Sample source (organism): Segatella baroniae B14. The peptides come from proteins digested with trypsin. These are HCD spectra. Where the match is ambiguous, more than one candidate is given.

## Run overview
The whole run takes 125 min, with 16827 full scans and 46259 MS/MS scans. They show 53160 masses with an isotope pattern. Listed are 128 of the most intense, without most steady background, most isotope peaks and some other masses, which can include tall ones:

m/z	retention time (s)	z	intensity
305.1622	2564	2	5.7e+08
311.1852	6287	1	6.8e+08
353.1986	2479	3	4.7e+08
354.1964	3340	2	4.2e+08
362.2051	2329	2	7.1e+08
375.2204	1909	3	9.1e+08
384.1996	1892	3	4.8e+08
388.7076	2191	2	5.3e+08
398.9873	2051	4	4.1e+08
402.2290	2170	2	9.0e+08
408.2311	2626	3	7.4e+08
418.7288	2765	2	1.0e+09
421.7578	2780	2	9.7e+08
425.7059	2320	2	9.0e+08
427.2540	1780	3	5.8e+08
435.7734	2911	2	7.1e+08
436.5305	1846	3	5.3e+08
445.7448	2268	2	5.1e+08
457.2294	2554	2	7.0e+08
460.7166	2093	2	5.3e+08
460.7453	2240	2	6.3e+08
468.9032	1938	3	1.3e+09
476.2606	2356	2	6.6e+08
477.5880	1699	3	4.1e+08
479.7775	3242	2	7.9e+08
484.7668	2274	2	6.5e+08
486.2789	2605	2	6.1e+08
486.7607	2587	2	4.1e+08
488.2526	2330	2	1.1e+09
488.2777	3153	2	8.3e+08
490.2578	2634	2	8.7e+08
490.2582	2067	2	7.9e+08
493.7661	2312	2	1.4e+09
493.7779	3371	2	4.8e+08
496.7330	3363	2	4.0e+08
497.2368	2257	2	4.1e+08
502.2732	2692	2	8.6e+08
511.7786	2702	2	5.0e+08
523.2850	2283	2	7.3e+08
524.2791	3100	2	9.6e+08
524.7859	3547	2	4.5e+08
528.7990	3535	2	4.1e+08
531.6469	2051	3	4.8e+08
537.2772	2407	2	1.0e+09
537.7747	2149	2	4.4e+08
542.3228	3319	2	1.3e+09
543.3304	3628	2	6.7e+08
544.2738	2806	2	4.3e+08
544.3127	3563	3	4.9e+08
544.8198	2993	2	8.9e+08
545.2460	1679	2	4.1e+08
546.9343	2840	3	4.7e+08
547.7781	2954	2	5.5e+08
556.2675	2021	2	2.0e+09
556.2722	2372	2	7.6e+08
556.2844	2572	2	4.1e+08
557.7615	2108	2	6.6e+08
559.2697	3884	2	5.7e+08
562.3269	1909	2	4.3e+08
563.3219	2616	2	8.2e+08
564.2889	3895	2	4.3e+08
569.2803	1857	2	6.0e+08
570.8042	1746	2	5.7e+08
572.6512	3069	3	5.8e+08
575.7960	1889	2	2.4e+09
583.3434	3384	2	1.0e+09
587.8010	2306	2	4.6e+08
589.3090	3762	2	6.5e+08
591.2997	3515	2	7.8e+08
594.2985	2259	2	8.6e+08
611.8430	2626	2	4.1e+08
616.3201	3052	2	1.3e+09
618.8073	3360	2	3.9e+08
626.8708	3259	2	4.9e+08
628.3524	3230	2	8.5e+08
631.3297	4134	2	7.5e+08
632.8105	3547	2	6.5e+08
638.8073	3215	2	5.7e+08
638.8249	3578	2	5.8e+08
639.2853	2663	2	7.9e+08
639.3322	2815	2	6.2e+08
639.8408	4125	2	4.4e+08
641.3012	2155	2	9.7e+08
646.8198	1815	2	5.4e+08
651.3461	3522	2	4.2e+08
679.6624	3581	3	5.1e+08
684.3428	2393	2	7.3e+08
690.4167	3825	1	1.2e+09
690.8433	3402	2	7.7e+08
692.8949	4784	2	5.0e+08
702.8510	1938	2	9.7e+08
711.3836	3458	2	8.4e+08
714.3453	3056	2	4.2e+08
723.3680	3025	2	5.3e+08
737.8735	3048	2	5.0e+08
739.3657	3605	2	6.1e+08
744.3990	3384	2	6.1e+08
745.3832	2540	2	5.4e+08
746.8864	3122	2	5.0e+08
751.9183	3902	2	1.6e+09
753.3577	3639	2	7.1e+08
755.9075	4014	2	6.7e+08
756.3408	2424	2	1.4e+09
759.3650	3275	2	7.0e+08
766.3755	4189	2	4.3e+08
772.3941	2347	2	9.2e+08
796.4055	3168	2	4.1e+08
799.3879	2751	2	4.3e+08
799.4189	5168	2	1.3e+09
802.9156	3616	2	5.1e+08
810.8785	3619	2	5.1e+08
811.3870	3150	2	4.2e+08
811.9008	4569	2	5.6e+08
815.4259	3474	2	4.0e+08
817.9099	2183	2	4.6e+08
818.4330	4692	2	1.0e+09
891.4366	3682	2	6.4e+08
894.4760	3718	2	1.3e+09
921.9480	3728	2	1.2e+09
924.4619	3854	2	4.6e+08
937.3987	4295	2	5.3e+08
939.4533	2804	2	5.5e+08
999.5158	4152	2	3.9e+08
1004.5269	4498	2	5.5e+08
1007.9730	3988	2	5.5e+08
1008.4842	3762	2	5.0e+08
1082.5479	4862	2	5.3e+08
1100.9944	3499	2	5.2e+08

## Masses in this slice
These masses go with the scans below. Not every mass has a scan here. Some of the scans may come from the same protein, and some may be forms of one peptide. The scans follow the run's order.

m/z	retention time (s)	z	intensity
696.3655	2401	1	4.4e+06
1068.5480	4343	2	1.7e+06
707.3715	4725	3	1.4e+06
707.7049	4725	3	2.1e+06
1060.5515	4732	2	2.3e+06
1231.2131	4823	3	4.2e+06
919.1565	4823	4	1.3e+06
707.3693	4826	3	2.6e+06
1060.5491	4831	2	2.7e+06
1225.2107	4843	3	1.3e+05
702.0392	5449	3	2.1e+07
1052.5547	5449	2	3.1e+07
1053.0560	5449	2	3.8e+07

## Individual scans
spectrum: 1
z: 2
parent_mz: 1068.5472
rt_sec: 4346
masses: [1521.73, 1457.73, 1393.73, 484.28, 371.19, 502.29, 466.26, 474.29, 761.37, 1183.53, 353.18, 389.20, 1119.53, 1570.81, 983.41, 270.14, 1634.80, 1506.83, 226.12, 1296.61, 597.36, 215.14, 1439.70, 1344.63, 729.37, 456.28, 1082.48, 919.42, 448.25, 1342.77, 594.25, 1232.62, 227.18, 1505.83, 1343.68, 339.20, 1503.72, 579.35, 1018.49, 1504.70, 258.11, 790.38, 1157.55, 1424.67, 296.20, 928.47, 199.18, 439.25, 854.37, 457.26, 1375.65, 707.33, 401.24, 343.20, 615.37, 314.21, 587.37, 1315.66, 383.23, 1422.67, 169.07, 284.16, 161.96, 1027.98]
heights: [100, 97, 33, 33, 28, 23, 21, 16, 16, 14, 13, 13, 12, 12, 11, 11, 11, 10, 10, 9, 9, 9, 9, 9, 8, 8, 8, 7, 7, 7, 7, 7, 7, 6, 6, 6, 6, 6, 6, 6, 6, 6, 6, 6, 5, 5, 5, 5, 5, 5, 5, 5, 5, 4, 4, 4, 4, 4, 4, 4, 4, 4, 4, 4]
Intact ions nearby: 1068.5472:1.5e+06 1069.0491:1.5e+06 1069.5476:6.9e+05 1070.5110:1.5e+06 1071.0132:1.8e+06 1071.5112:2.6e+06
Possible peptides:
1. LTSSIIPQLTVEM[Oxidation]INDM[Oxidation]AK: confident
Annotation:
y13 1521.73
y13-CH4SO 1457.73
b5-H2O 484.28
b4-H2O 371.19
b5 502.29
a5 474.29
y13(2+) 761.37
y10 1183.53
b4 389.20
y10-CH4SO 1119.53
y14-CH4SO 1570.81
y8 983.41
y14 1634.80
int. PQ 226.12
y11 1296.61
b6-H2O 597.36
b2 215.14
y13-CH4SO(2+) 729.37
y9 1082.48
y8-CH4SO 919.42
y5 594.25
y11-CH4SO 1232.62
int. II 227.18
int. IPQ 339.20
y13-H2O 1503.72
y9-CH4SO 1018.49
y13-NH3 1504.70
y7-CH4SO 790.38
y12 1424.67
int. SII-H2O 296.20
int. II-CO 199.18
y7 854.37
y6 707.33
int. SSII 401.24
int. QLT 343.20
b6 615.37
int. SII 314.21
a6 587.37
b3-H2O 284.16

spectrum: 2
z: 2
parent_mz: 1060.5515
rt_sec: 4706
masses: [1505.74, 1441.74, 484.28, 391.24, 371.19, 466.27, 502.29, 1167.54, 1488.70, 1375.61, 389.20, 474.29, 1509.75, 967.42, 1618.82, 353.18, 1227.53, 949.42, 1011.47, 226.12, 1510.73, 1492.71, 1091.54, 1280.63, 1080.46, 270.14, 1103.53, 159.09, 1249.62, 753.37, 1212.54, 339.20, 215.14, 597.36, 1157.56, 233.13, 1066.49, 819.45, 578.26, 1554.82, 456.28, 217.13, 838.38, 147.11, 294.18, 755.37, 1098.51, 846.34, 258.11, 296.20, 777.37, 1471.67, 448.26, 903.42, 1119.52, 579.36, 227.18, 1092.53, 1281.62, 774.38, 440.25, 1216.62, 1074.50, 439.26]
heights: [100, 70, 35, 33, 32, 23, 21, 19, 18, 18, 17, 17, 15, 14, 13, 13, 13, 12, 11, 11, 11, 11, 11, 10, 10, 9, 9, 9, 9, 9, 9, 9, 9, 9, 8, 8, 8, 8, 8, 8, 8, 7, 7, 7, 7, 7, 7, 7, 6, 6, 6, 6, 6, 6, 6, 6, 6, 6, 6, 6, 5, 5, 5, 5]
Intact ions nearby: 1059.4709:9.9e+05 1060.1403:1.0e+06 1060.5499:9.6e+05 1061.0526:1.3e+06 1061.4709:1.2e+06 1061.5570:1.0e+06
Compared with scan 1, the neutral mass is about 15.99 Da lighter. The peaks in common include scan 1's b2, b4 and b5. Shifted by that mass: scan 1's y5 to 578.26, y7 to 838.38, y8 to 967.42, y9 to 1066.49, y10 to 1167.54.
Possible peptides:
1. LTSSIIPQLTVEM[Oxidation]INDMAK: fairly confident
2. LTSSIIPQLTVEMINDM[Oxidation]AK: doubtful
The site of the modification is ambiguous.
Annotation (best match):
y13 1505.74
y13-CH4SO 1441.74
b5-H2O 484.28
b4-H2O 371.19
b5 502.29
y10 1167.54
b4 389.20
a5 474.29
y8 967.42
y14 1618.82
y8-H2O 949.42
int. PQ 226.12
y11 1280.63
y13(2+) 753.37
int. IPQ 339.20
b2 215.14
b6-H2O 597.36
y9 1066.49
y5 578.26
y14-CH4SO 1554.82
y7 838.38
y1 147.11
y8-CH4SO 903.42
int. II 227.18
y7-CH4SO 774.38
int. PQLT 440.25
y11-CH4SO 1216.62

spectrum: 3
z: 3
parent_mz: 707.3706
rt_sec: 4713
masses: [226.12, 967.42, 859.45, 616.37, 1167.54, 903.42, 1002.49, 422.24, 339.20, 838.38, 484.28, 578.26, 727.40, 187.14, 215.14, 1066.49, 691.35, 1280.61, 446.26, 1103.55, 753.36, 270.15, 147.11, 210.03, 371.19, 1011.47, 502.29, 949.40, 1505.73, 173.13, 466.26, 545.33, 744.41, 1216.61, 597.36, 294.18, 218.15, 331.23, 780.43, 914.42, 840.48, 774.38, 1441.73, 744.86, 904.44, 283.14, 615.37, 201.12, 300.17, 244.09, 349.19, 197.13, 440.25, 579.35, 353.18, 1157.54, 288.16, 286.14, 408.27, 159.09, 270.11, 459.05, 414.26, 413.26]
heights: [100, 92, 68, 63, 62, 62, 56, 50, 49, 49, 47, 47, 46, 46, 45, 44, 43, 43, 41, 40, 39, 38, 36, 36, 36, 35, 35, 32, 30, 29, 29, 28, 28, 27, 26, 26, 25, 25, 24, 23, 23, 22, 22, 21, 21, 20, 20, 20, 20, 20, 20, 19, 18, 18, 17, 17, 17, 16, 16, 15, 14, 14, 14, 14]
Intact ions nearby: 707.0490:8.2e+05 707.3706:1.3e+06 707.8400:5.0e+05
The same neutral mass as scan 2, at another charge and at about the same time. Recurring here: scan 2's y5, y7, y8, y9, y10, y11, y13 and y13(2+).
Possible peptides:
1. LTSSIIPQLTVEM[Oxidation]INDMAK: confident
Annotation:
int. PQ 226.12
y8 967.42
y10 1167.54
y8-CH4SO 903.42
y9-CH4SO 1002.49
int. IPQ 339.20
y7 838.38
b5-H2O 484.28
y5 578.26
a2 187.14
b2 215.14
y9 1066.49
y6 691.35
y11 1280.61
y13(2+) 753.36
int. SSI-H2O 270.15
y1 147.11
b4-H2O 371.19
b5 502.29
y8-H2O 949.40
y13 1505.73
b6-H2O 597.36
y2 218.15
b8 840.48
y7-CH4SO 774.38
y13-CH4SO 1441.73
y13-NH3(2+) 744.86
b6 615.37
y2-NH3 201.12
y3 349.19
b2-H2O 197.13
int. PQLT 440.25
int. SSI 288.16

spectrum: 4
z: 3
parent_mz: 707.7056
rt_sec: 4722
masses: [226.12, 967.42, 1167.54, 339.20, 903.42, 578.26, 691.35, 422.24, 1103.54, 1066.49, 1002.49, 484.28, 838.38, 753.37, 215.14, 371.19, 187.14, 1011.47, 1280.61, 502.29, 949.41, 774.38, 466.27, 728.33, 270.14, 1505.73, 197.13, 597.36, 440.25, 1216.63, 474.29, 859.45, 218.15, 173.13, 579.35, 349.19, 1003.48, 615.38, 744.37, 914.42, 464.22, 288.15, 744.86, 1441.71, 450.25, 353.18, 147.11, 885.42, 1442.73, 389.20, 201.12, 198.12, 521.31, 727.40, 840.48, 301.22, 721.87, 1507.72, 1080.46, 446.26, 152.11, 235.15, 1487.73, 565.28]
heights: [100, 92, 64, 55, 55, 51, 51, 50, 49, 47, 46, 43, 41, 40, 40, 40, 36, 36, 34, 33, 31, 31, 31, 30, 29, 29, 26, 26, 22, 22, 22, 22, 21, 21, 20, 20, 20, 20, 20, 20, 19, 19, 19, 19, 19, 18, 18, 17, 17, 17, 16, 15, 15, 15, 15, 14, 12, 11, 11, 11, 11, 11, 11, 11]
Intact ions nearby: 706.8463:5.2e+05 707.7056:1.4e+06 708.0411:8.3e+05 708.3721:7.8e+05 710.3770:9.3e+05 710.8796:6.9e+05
Possible peptides:
1. LTSSIIPQLTVEM[Oxidation]INDMAK with an M+1 precursor: confident
Annotation:
int. PQ 226.12
y8 967.42
y10 1167.54
int. IPQ 339.20
y8-CH4SO 903.42
y5 578.26
y6 691.35
y10-CH4SO 1103.54
y9 1066.49
y9-CH4SO 1002.49
b5-H2O 484.28
y7 838.38
y13(2+) 753.37
b2 215.14
b4-H2O 371.19
a2 187.14
y11 1280.61
b5 502.29
y8-H2O 949.41
y7-CH4SO 774.38
int. SSI-H2O 270.14
y13 1505.73
b2-H2O 197.13
b6-H2O 597.36
int. PQLT 440.25
y11-CH4SO 1216.63
a5 474.29
y2 218.15
y3 349.19
b6 615.38
y13-H2O(2+) 744.37
y4 464.22
int. SSI 288.15
y13-NH3(2+) 744.86
y1 147.11
b4 389.20
y2-NH3 201.12
int. PQ-CO 198.12
b8 840.48
y13-H2O 1487.73

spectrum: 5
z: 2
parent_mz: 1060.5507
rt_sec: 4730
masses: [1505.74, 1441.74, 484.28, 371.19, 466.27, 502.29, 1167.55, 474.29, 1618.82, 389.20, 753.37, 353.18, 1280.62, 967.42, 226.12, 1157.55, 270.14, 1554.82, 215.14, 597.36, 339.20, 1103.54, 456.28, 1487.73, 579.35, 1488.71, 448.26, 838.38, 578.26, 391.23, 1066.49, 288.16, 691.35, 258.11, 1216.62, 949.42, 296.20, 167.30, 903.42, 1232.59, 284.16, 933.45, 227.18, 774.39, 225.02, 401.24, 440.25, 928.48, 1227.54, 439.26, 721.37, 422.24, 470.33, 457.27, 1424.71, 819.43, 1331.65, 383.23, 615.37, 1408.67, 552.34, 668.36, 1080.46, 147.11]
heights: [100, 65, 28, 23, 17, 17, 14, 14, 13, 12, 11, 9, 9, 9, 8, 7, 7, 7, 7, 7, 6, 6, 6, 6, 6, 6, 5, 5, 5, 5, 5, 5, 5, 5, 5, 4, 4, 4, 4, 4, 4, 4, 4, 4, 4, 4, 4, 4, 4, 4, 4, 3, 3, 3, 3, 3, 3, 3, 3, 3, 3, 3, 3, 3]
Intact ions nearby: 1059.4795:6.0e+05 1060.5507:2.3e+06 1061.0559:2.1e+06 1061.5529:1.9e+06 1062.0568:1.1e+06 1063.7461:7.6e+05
Same precursor as scan 2 and at about the same time. Shared peaks include scan 2's y7, y8, y9, y10, y11, y13, y13(2+) and y14.
Possible peptides:
1. LTSSIIPQLTVEM[Oxidation]INDMAK: confident
Annotation:
y13 1505.74
y13-CH4SO 1441.74
b5-H2O 484.28
b4-H2O 371.19
b5 502.29
y10 1167.55
a5 474.29
y14 1618.82
b4 389.20
y13(2+) 753.37
y11 1280.62
y8 967.42
int. PQ 226.12
int. SSI-H2O 270.14
y14-CH4SO 1554.82
b2 215.14
b6-H2O 597.36
int. IPQ 339.20
y10-CH4SO 1103.54
y13-H2O 1487.73
y13-NH3 1488.71
y7 838.38
y5 578.26
y9 1066.49
int. SSI 288.16
y6 691.35
y11-CH4SO 1216.62
y8-H2O 949.42
y8-CH4SO 903.42
b3-H2O 284.16
int. II 227.18
int. SSII 401.24
int. PQLT 440.25
y13-CH4SO(2+) 721.37
b6 615.37
y12 1408.67
int. PQLTVE 668.36
y1 147.11

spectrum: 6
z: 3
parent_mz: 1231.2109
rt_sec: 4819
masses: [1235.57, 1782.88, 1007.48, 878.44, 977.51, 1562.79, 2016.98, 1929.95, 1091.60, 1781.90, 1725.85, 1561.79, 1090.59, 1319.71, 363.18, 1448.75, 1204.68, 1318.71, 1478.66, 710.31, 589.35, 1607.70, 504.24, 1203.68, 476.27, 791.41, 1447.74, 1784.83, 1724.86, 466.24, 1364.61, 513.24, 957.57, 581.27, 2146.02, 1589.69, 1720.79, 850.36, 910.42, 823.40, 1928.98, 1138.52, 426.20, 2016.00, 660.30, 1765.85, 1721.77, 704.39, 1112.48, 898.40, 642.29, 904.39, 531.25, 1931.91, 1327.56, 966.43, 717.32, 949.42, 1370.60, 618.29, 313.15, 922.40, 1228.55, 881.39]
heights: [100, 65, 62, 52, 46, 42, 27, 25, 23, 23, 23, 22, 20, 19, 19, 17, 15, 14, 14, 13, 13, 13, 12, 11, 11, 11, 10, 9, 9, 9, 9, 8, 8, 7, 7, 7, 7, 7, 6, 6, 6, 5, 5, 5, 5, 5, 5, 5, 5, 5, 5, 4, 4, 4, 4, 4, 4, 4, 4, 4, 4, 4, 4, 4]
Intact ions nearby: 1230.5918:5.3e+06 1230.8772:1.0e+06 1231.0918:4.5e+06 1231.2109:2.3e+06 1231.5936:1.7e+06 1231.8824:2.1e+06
Possible peptides:
1. EM[Oxidation]TPNTTFYNQYVSNYLENEPMPSIEDQYR with an M+2 precursor: leaning
Annotation:
y10 1235.57
y8 1007.48
y12 1478.66
y5 710.31
y13 1607.70
y8(2+) 504.24
y3 466.24
y11 1364.61
int. TTFY 513.24
y4 581.27
y13-H2O 1589.69
y14 1720.79
y7 910.42
y6 823.40
y9 1138.52
y10(2+) 618.29
int. TPN 313.15

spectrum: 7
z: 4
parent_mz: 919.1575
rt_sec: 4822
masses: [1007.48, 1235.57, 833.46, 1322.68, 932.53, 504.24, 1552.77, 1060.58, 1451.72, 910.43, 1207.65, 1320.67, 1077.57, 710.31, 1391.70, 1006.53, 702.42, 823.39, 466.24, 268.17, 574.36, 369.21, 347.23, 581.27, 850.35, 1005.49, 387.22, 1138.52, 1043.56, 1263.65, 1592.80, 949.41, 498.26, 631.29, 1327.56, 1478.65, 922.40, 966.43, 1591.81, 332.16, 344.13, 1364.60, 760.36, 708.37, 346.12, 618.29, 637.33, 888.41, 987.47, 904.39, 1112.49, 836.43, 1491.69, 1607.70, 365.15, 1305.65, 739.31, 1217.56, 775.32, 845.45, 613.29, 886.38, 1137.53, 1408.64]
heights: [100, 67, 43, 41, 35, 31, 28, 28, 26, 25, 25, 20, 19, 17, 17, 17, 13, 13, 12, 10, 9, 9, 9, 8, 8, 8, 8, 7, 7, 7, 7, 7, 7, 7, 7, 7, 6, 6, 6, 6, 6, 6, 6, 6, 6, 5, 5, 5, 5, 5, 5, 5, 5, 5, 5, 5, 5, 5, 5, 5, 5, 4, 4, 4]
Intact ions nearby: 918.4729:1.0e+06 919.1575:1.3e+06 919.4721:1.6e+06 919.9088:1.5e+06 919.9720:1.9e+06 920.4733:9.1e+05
Possible peptides:
1. EMTPNTTFYNQYVSNYLENEPMPSIEDQYR: fairly confident
Annotation:
y8 1007.48
y10 1235.57
y8(2+) 504.24
y7 910.43
y5 710.31
y6 823.39
y3 466.24
y4 581.27
y9 1138.52
b11 1327.56
y12 1478.65
b8 922.40
b3-H2O 344.13
y11 1364.60
y10(2+) 618.29
b8-H2O 904.39
y13 1607.70
int. SNY 365.15
y10-H2O 1217.56
b7 775.32
Likely interfering peptide: ATITEDFQVMQNLVTK (2+, m/z 919.47): y3 347.23, b4 387.22, y5 574.36, b6 631.29, y6 702.42, y7 833.46, y8 932.53, b9 1005.49, y9 1060.58, y10 1207.65, y11 1322.68, y12 1451.72, y13 1552.77

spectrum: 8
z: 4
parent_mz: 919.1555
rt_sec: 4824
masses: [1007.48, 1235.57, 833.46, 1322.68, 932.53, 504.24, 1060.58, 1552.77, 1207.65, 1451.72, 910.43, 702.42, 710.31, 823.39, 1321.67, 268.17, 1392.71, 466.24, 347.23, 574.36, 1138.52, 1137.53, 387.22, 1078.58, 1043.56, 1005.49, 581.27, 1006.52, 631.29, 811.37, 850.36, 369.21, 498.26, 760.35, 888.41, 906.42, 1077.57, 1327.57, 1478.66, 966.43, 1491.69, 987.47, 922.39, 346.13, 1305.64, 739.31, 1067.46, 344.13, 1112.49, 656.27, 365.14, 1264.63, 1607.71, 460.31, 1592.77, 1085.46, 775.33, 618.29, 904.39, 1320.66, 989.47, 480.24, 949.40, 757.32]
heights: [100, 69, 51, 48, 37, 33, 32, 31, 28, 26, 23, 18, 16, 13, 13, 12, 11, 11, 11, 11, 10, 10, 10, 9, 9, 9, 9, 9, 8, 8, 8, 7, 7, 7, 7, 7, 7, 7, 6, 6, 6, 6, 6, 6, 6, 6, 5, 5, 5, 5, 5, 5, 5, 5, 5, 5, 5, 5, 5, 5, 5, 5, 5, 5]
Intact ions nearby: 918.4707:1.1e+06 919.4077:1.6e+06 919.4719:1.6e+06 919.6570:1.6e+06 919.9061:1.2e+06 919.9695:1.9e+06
The same precursor as scan 7 and at about the same time. Recurring here: that scan's y7, y8, y8(2+), y9, y10, y10(2+), y12 and y13.
Possible peptides:
1. EMTPNTTFYNQYVSNYLENEPMPSIEDQYR: fairly confident
Annotation:
y8 1007.48
y10 1235.57
y8(2+) 504.24
y7 910.43
y5 710.31
y6 823.39
y3 466.24
y9 1138.52
y4 581.27
b11 1327.57
y12 1478.66
b8 922.39
b9-H2O 1067.46
b3-H2O 344.13
b6-H2O 656.27
int. SNY 365.14
y13 1607.71
b9 1085.46
b7 775.33
y10(2+) 618.29
b8-H2O 904.39
y8-H2O 989.47
b7-H2O 757.32
Likely interfering peptide: ATITEDFQVMQNLVTK (2+, m/z 919.47): y3 347.23, b4 387.22, y4 460.31, y5 574.36, b6 631.29, y6 702.42, y7 833.46, b8 906.42, y8 932.53, b9 1005.49, y9 1060.58, y10 1207.65, y11 1322.68, y12 1451.72, y13 1552.77

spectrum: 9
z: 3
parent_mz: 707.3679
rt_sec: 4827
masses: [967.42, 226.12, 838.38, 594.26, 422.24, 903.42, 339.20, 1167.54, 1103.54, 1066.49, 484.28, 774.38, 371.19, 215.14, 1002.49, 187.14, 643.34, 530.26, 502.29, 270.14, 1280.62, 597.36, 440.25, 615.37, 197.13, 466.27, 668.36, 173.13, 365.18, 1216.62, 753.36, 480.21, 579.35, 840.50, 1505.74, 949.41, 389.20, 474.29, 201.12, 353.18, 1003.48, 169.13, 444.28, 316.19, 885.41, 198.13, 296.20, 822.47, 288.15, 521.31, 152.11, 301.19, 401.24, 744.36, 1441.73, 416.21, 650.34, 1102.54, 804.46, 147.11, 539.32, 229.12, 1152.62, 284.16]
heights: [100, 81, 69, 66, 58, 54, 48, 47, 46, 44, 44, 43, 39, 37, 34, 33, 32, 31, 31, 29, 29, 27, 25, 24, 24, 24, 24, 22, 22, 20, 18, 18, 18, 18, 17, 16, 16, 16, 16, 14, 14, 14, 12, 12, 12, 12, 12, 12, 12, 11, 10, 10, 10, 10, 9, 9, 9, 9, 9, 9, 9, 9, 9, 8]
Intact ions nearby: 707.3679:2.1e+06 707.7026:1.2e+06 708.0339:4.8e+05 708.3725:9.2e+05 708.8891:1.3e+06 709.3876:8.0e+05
The same neutral mass as scan 5, at another charge, but 2 min later. A modification may sit on another residue here, which would move the fragments between the two sites. Recurring here: that scan's y1, y7, y8, y9, y10, y11, y13 and y13(2+).
Possible peptides:
1. LTSSIIPQLTVEMINDM[Oxidation]AK: confident
Annotation:
y8 967.42
int. PQ 226.12
y7 838.38
y5 594.26
y8-CH4SO 903.42
int. IPQ 339.20
y10 1167.54
y10-CH4SO 1103.54
y9 1066.49
b5-H2O 484.28
y7-CH4SO 774.38
b4-H2O 371.19
b2 215.14
y9-CH4SO 1002.49
a2 187.14
y6-CH4SO 643.34
y5-CH4SO 530.26
b5 502.29
int. SSI-H2O 270.14
y11 1280.62
b6-H2O 597.36
int. PQLT 440.25
b6 615.37
b2-H2O 197.13
int. PQLTVE 668.36
y3 365.18
y11-CH4SO 1216.62
y13(2+) 753.36
y4 480.21
y13 1505.74
y8-H2O 949.41
b4 389.20
a5 474.29
y2-NH3 201.12
int. PQ-CO 198.13
b8-H2O 822.47
int. SSI 288.15
y3-CH4SO 301.19
int. SSII 401.24
y13-H2O(2+) 744.36
y13-CH4SO 1441.73
y4-CH4SO 416.21
y1 147.11
int. PQLTV 539.32
int. VE 229.12
b3-H2O 284.16

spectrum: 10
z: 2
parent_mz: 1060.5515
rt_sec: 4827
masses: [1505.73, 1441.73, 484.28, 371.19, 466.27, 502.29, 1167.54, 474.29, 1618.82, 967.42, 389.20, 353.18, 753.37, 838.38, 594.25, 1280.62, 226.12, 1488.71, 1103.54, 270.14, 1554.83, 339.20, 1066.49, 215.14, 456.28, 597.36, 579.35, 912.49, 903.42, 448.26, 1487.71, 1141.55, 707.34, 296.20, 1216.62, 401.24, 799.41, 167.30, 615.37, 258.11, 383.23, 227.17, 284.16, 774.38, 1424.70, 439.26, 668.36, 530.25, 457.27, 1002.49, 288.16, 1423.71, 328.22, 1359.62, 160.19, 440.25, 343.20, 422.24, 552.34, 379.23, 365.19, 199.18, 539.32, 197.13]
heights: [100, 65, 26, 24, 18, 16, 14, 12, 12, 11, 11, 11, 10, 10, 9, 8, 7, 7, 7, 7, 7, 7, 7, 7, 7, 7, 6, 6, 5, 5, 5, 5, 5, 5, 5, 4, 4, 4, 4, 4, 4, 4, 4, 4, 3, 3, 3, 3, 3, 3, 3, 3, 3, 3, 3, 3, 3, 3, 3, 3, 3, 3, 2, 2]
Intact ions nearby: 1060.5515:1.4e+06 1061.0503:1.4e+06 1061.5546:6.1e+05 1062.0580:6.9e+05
The same precursor as scan 2, but 2 min later. A modification may sit on another residue here, which would move the fragments between the two sites. Recurring here: scan 2's y7, y8, y9, y10, y11, y13, y13(2+) and y14.
Possible peptides:
1. LTSSIIPQLTVEMINDM[Oxidation]AK: confident
Annotation:
y13 1505.73
y13-CH4SO 1441.73
b5-H2O 484.28
b4-H2O 371.19
b5 502.29
y10 1167.54
a5 474.29
y14 1618.82
y8 967.42
b4 389.20
y13(2+) 753.37
y7 838.38
y5 594.25
y11 1280.62
int. PQ 226.12
y13-NH3 1488.71
y10-CH4SO 1103.54
int. SSI-H2O 270.14
y14-CH4SO 1554.83
int. IPQ 339.20
y9 1066.49
b2 215.14
b6-H2O 597.36
y8-CH4SO 903.42
y13-H2O 1487.71
y6 707.34
y11-CH4SO 1216.62
int. SSII 401.24
b6 615.37
int. II 227.17
b3-H2O 284.16
y7-CH4SO 774.38
int. PQLTVE 668.36
y5-CH4SO 530.25
y9-CH4SO 1002.49
int. SSI 288.16
int. PQLT 440.25
int. QLT 343.20
y3 365.19
int. II-CO 199.18
int. PQLTV 539.32
b2-H2O 197.13

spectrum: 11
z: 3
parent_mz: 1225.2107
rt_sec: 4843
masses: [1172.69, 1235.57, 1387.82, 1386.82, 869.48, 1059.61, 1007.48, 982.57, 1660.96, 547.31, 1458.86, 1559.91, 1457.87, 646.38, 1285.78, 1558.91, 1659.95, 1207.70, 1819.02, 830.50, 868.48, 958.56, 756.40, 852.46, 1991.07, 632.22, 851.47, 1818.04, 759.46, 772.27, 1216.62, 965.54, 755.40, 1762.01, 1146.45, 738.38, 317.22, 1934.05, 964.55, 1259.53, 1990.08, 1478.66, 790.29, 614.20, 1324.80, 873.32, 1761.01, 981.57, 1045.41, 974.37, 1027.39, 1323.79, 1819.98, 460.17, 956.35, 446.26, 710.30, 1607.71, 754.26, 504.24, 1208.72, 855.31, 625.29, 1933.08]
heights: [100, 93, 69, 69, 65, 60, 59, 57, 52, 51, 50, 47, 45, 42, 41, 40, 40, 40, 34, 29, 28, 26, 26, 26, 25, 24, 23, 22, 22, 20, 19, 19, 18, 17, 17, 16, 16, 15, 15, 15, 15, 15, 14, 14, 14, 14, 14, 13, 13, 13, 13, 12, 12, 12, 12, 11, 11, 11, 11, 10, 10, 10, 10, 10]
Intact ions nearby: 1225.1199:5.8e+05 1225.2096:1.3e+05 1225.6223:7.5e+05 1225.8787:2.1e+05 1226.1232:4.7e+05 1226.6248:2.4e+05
The same neutral mass as scan 7, at another charge and at about the same time. The peaks in common include that scan's y5, y8, y8(2+), y10, y12 and y13.
Possible peptides:
1. EMTPNTTFYNQYVSNYLENEPMPSIEDQYR: tentative
Annotation:
y10 1235.57
y8 1007.48
y12 1478.66
y5 710.30
y13 1607.71
y8(2+) 504.24
Likely interfering peptide: TGDDAGDGTTTATILTQAIVTEGLK (2+, m/z 1225.12): y3 317.22, y4 446.26, b5 460.17, y5 547.31, b7 632.22, y6 646.38, y7 759.46, y8 830.50, y9 958.56, y10 1059.61, y11 1172.69, y12 1285.78, y13 1386.82, y14 1457.87, y15 1558.91, y16 1659.95

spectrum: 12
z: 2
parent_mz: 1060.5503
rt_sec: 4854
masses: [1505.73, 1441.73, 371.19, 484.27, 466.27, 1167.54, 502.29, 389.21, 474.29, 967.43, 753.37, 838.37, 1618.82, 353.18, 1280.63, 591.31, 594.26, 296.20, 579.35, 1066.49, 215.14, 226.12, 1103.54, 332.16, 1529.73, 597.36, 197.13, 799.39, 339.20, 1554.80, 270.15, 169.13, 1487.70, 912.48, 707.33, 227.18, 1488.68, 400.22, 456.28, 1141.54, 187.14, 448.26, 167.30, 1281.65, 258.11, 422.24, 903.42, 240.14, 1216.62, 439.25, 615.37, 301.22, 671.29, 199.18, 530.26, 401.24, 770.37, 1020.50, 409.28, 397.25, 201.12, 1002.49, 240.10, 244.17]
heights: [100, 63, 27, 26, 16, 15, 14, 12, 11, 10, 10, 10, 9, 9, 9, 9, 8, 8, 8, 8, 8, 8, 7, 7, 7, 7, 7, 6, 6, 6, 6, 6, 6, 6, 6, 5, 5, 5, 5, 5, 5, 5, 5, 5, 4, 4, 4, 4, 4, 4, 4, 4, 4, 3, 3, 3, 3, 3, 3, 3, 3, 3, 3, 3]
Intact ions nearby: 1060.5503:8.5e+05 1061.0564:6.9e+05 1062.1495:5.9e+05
Same precursor as scan 5, but 2 min later. A modification may sit on another residue here, which would move the fragments between the two sites. Recurring here: that scan's y7, y8, y9, y10, y11, y13, y13(2+) and y14.
Possible peptides:
1. LTSSIIPQLTVEMINDM[Oxidation]AK: confident
Annotation:
y13 1505.73
y13-CH4SO 1441.73
b4-H2O 371.19
b5-H2O 484.27
y10 1167.54
b5 502.29
b4 389.21
a5 474.29
y8 967.43
y13(2+) 753.37
y7 838.37
y14 1618.82
y11 1280.63
y5 594.26
y9 1066.49
b2 215.14
int. PQ 226.12
y10-CH4SO 1103.54
b6-H2O 597.36
b2-H2O 197.13
int. IPQ 339.20
y13-H2O 1487.70
y6 707.33
int. II 227.18
y13-NH3 1488.68
a2 187.14
y8-CH4SO 903.42
y11-CH4SO 1216.62
b6 615.37
int. II-CO 199.18
y5-CH4SO 530.26
int. SSII 401.24
y2-NH3 201.12
y9-CH4SO 1002.49

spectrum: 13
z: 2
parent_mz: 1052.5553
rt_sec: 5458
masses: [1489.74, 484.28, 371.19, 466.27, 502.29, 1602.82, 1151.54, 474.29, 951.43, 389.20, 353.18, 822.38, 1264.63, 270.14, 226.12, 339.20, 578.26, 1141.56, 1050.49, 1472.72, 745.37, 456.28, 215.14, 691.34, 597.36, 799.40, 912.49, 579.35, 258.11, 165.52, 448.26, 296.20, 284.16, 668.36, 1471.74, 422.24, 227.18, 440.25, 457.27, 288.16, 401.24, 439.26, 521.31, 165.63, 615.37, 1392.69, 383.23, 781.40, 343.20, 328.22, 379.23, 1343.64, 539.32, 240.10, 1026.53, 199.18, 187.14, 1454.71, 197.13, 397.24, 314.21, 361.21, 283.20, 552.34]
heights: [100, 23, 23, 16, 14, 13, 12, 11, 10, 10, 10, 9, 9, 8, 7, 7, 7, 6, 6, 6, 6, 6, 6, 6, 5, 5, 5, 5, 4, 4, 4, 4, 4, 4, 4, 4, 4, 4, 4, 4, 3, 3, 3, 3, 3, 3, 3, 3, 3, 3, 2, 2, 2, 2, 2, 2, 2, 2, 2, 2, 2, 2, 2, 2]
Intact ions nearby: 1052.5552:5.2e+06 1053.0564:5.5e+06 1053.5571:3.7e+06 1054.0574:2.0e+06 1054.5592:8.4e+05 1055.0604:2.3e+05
Relative to scan 9, the neutral mass is about 15.99 Da lighter. Recurring here: scan 9's b2, b4, b5 and b6. Shifted by that mass: scan 9's y5 to 578.26, y7 to 822.38, y8 to 951.43, y9 to 1050.49, y10 to 1151.54.
Possible peptides:
1. LTSSIIPQLTVEMINDMAK: confident
Annotation:
y13 1489.74
b5-H2O 484.28
b4-H2O 371.19
b5 502.29
y14 1602.82
y10 1151.54
a5 474.29
y8 951.43
b4 389.20
y7 822.38
y11 1264.63
int. SSI-H2O 270.14
int. PQ 226.12
int. IPQ 339.20
y5 578.26
y9 1050.49
y13-NH3 1472.72
y13(2+) 745.37
b2 215.14
y6 691.34
b6-H2O 597.36
int. SII-H2O 296.20
b3-H2O 284.16
int. PQLTVE 668.36
y13-H2O 1471.74
int. II 227.18
int. PQLT 440.25
int. SSI 288.16
int. SSII 401.24
b6 615.37
y12 1392.69
int. QLT 343.20
int. PQLTV 539.32
int. II-CO 199.18
a2 187.14
b2-H2O 197.13
int. SII 314.21
a4 361.21

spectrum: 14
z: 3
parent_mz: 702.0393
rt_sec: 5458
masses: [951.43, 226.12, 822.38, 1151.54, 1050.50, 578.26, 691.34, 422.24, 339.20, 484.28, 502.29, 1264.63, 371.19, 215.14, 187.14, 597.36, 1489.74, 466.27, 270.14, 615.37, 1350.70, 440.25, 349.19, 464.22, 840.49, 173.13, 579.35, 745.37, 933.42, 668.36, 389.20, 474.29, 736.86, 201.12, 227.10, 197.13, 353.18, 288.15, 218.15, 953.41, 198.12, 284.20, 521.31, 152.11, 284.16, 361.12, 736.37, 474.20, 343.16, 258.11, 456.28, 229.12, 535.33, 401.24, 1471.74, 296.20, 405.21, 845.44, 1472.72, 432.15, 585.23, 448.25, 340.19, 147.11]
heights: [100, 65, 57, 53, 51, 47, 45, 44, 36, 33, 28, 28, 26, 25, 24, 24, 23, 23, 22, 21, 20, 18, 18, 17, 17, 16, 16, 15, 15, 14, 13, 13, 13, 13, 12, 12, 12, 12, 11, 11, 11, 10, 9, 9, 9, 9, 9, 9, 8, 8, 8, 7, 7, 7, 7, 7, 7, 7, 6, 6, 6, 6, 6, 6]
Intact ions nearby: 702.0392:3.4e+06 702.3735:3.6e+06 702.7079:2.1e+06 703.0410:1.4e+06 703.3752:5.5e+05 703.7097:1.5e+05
Same neutral mass as scan 13, in a different charge state and at about the same time. Shared peaks include scan 13's y5, y6, y8, y9, y10, y11, y13 and y13(2+).
Possible peptides:
1. LTSSIIPQLTVEMINDMAK: confident
Annotation:
y8 951.43
int. PQ 226.12
y10 1151.54
y9 1050.50
y5 578.26
y6 691.34
int. IPQ 339.20
b5-H2O 484.28
b5 502.29
y11 1264.63
b4-H2O 371.19
b2 215.14
a2 187.14
b6-H2O 597.36
y13 1489.74
int. SSI-H2O 270.14
b6 615.37
int. PQLT 440.25
y3 349.19
y4 464.22
b8 840.49
y13(2+) 745.37
y8-H2O 933.42
int. PQLTVE 668.36
b4 389.20
a5 474.29
y13-NH3(2+) 736.86
y2-NH3 201.12
b2-H2O 197.13
int. SSI 288.15
y2 218.15
int. PQ-CO 198.12
b3-H2O 284.16
int. NDM 361.12
y13-H2O(2+) 736.37
int. MIND 474.20
int. IND 343.16
int. VE 229.12
int. SSII 401.24
y13-NH3 1472.72
int. NDMA 432.15
y1 147.11

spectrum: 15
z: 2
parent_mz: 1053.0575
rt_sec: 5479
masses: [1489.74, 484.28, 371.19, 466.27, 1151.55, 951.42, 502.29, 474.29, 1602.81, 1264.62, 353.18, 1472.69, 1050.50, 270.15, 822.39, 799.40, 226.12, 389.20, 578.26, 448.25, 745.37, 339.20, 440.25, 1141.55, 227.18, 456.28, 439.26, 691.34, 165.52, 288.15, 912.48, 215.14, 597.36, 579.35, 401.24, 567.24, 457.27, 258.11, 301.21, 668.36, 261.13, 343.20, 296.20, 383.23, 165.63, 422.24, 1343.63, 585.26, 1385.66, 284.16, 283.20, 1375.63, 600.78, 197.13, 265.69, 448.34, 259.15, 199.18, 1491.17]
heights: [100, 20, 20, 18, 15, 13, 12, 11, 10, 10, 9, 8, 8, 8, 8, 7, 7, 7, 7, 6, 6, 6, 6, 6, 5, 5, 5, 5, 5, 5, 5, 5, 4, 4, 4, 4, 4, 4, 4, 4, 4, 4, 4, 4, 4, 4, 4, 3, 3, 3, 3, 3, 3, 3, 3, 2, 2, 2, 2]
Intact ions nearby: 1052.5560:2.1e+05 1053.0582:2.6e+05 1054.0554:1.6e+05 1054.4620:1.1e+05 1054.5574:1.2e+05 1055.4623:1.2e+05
Possible peptides:
1. LTSSIIPQLTVEMINDMAK with an M+1 precursor: confident
Annotation:
y13 1489.74
b5-H2O 484.28
b4-H2O 371.19
y10 1151.55
y8 951.42
b5 502.29
a5 474.29
y14 1602.81
y11 1264.62
y13-NH3 1472.69
y9 1050.50
int. SSI-H2O 270.15
y7 822.39
int. PQ 226.12
b4 389.20
y5 578.26
y13(2+) 745.37
int. IPQ 339.20
int. PQLT 440.25
int. II 227.18
y6 691.34
int. SSI 288.15
b2 215.14
b6-H2O 597.36
int. SSII 401.24
int. PQLTVE 668.36
int. QLT 343.20
b3-H2O 284.16
y12-NH3 1375.63
b2-H2O 197.13
int. II-CO 199.18

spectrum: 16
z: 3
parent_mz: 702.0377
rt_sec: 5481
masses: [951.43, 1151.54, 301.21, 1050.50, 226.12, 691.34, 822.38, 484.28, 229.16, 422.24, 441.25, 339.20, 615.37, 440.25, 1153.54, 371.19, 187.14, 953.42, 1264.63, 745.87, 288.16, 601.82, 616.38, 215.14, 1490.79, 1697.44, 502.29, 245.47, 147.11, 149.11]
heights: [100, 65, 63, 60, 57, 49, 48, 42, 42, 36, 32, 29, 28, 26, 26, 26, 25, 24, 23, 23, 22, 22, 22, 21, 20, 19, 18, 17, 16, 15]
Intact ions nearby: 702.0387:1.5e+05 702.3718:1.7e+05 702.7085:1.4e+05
Same neutral mass as scan 13, in a different charge state and at about the same time. The peaks in common include that scan's b5, b6, y6, y7, y8, y9, y10 and y11.
Possible peptides:
1. LTSSIIPQLTVEMINDMAK: confident
Annotation:
y8 951.43
y10 1151.54
y9 1050.50
int. PQ 226.12
y6 691.34
y7 822.38
b5-H2O 484.28
int. IPQ 339.20
b6 615.37
int. PQLT 440.25
b4-H2O 371.19
a2 187.14
y11 1264.63
int. SSI 288.16
b2 215.14
b5 502.29
y1 147.11

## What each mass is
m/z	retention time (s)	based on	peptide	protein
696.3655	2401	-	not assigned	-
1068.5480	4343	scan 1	LTSSIIPQLTVEM[Oxidation]INDM[Oxidation]AK	Peptidase, M16 family (D8DZ96)
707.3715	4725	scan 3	LTSSIIPQLTVEM[Oxidation]INDMAK	Peptidase, M16 family (D8DZ96)
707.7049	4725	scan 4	LTSSIIPQLTVEM[Oxidation]INDMAK with an M+1 precursor	Peptidase, M16 family (D8DZ96)
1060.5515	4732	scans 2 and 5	LTSSIIPQLTVEM[Oxidation]INDMAK	Peptidase, M16 family (D8DZ96)
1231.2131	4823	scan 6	EM[Oxidation]TPNTTFYNQYVSNYLENEPMPSIEDQYR with an M+2 precursor (uncertain)	Peptidase, M16 family (D8DZ96), if the peptide is right
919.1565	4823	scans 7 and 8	EMTPNTTFYNQYVSNYLENEPMPSIEDQYR	Peptidase, M16 family (D8DZ96)
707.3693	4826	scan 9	LTSSIIPQLTVEMINDM[Oxidation]AK	Peptidase, M16 family (D8DZ96)
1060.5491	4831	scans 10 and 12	LTSSIIPQLTVEMINDM[Oxidation]AK	Peptidase, M16 family (D8DZ96)
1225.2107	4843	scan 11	EMTPNTTFYNQYVSNYLENEPMPSIEDQYR (uncertain)	Peptidase, M16 family (D8DZ96), if the peptide is right
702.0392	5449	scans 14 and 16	LTSSIIPQLTVEMINDMAK	Peptidase, M16 family (D8DZ96)
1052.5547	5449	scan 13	LTSSIIPQLTVEMINDMAK	Peptidase, M16 family (D8DZ96)
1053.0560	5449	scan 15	LTSSIIPQLTVEMINDMAK with an M+1 precursor	Peptidase, M16 family (D8DZ96)

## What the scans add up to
- Scans 1, 2, 3, 4, 5, 7, 8, 9, 10, 12, 13, 14, 15 and 16: 2 peptides of Peptidase, M16 family (PBR_1208, D8DZ96, Segatella baroniae). These scans cover residues 404-452 of its 942 residues. Scans 6 and 11 may belong here too.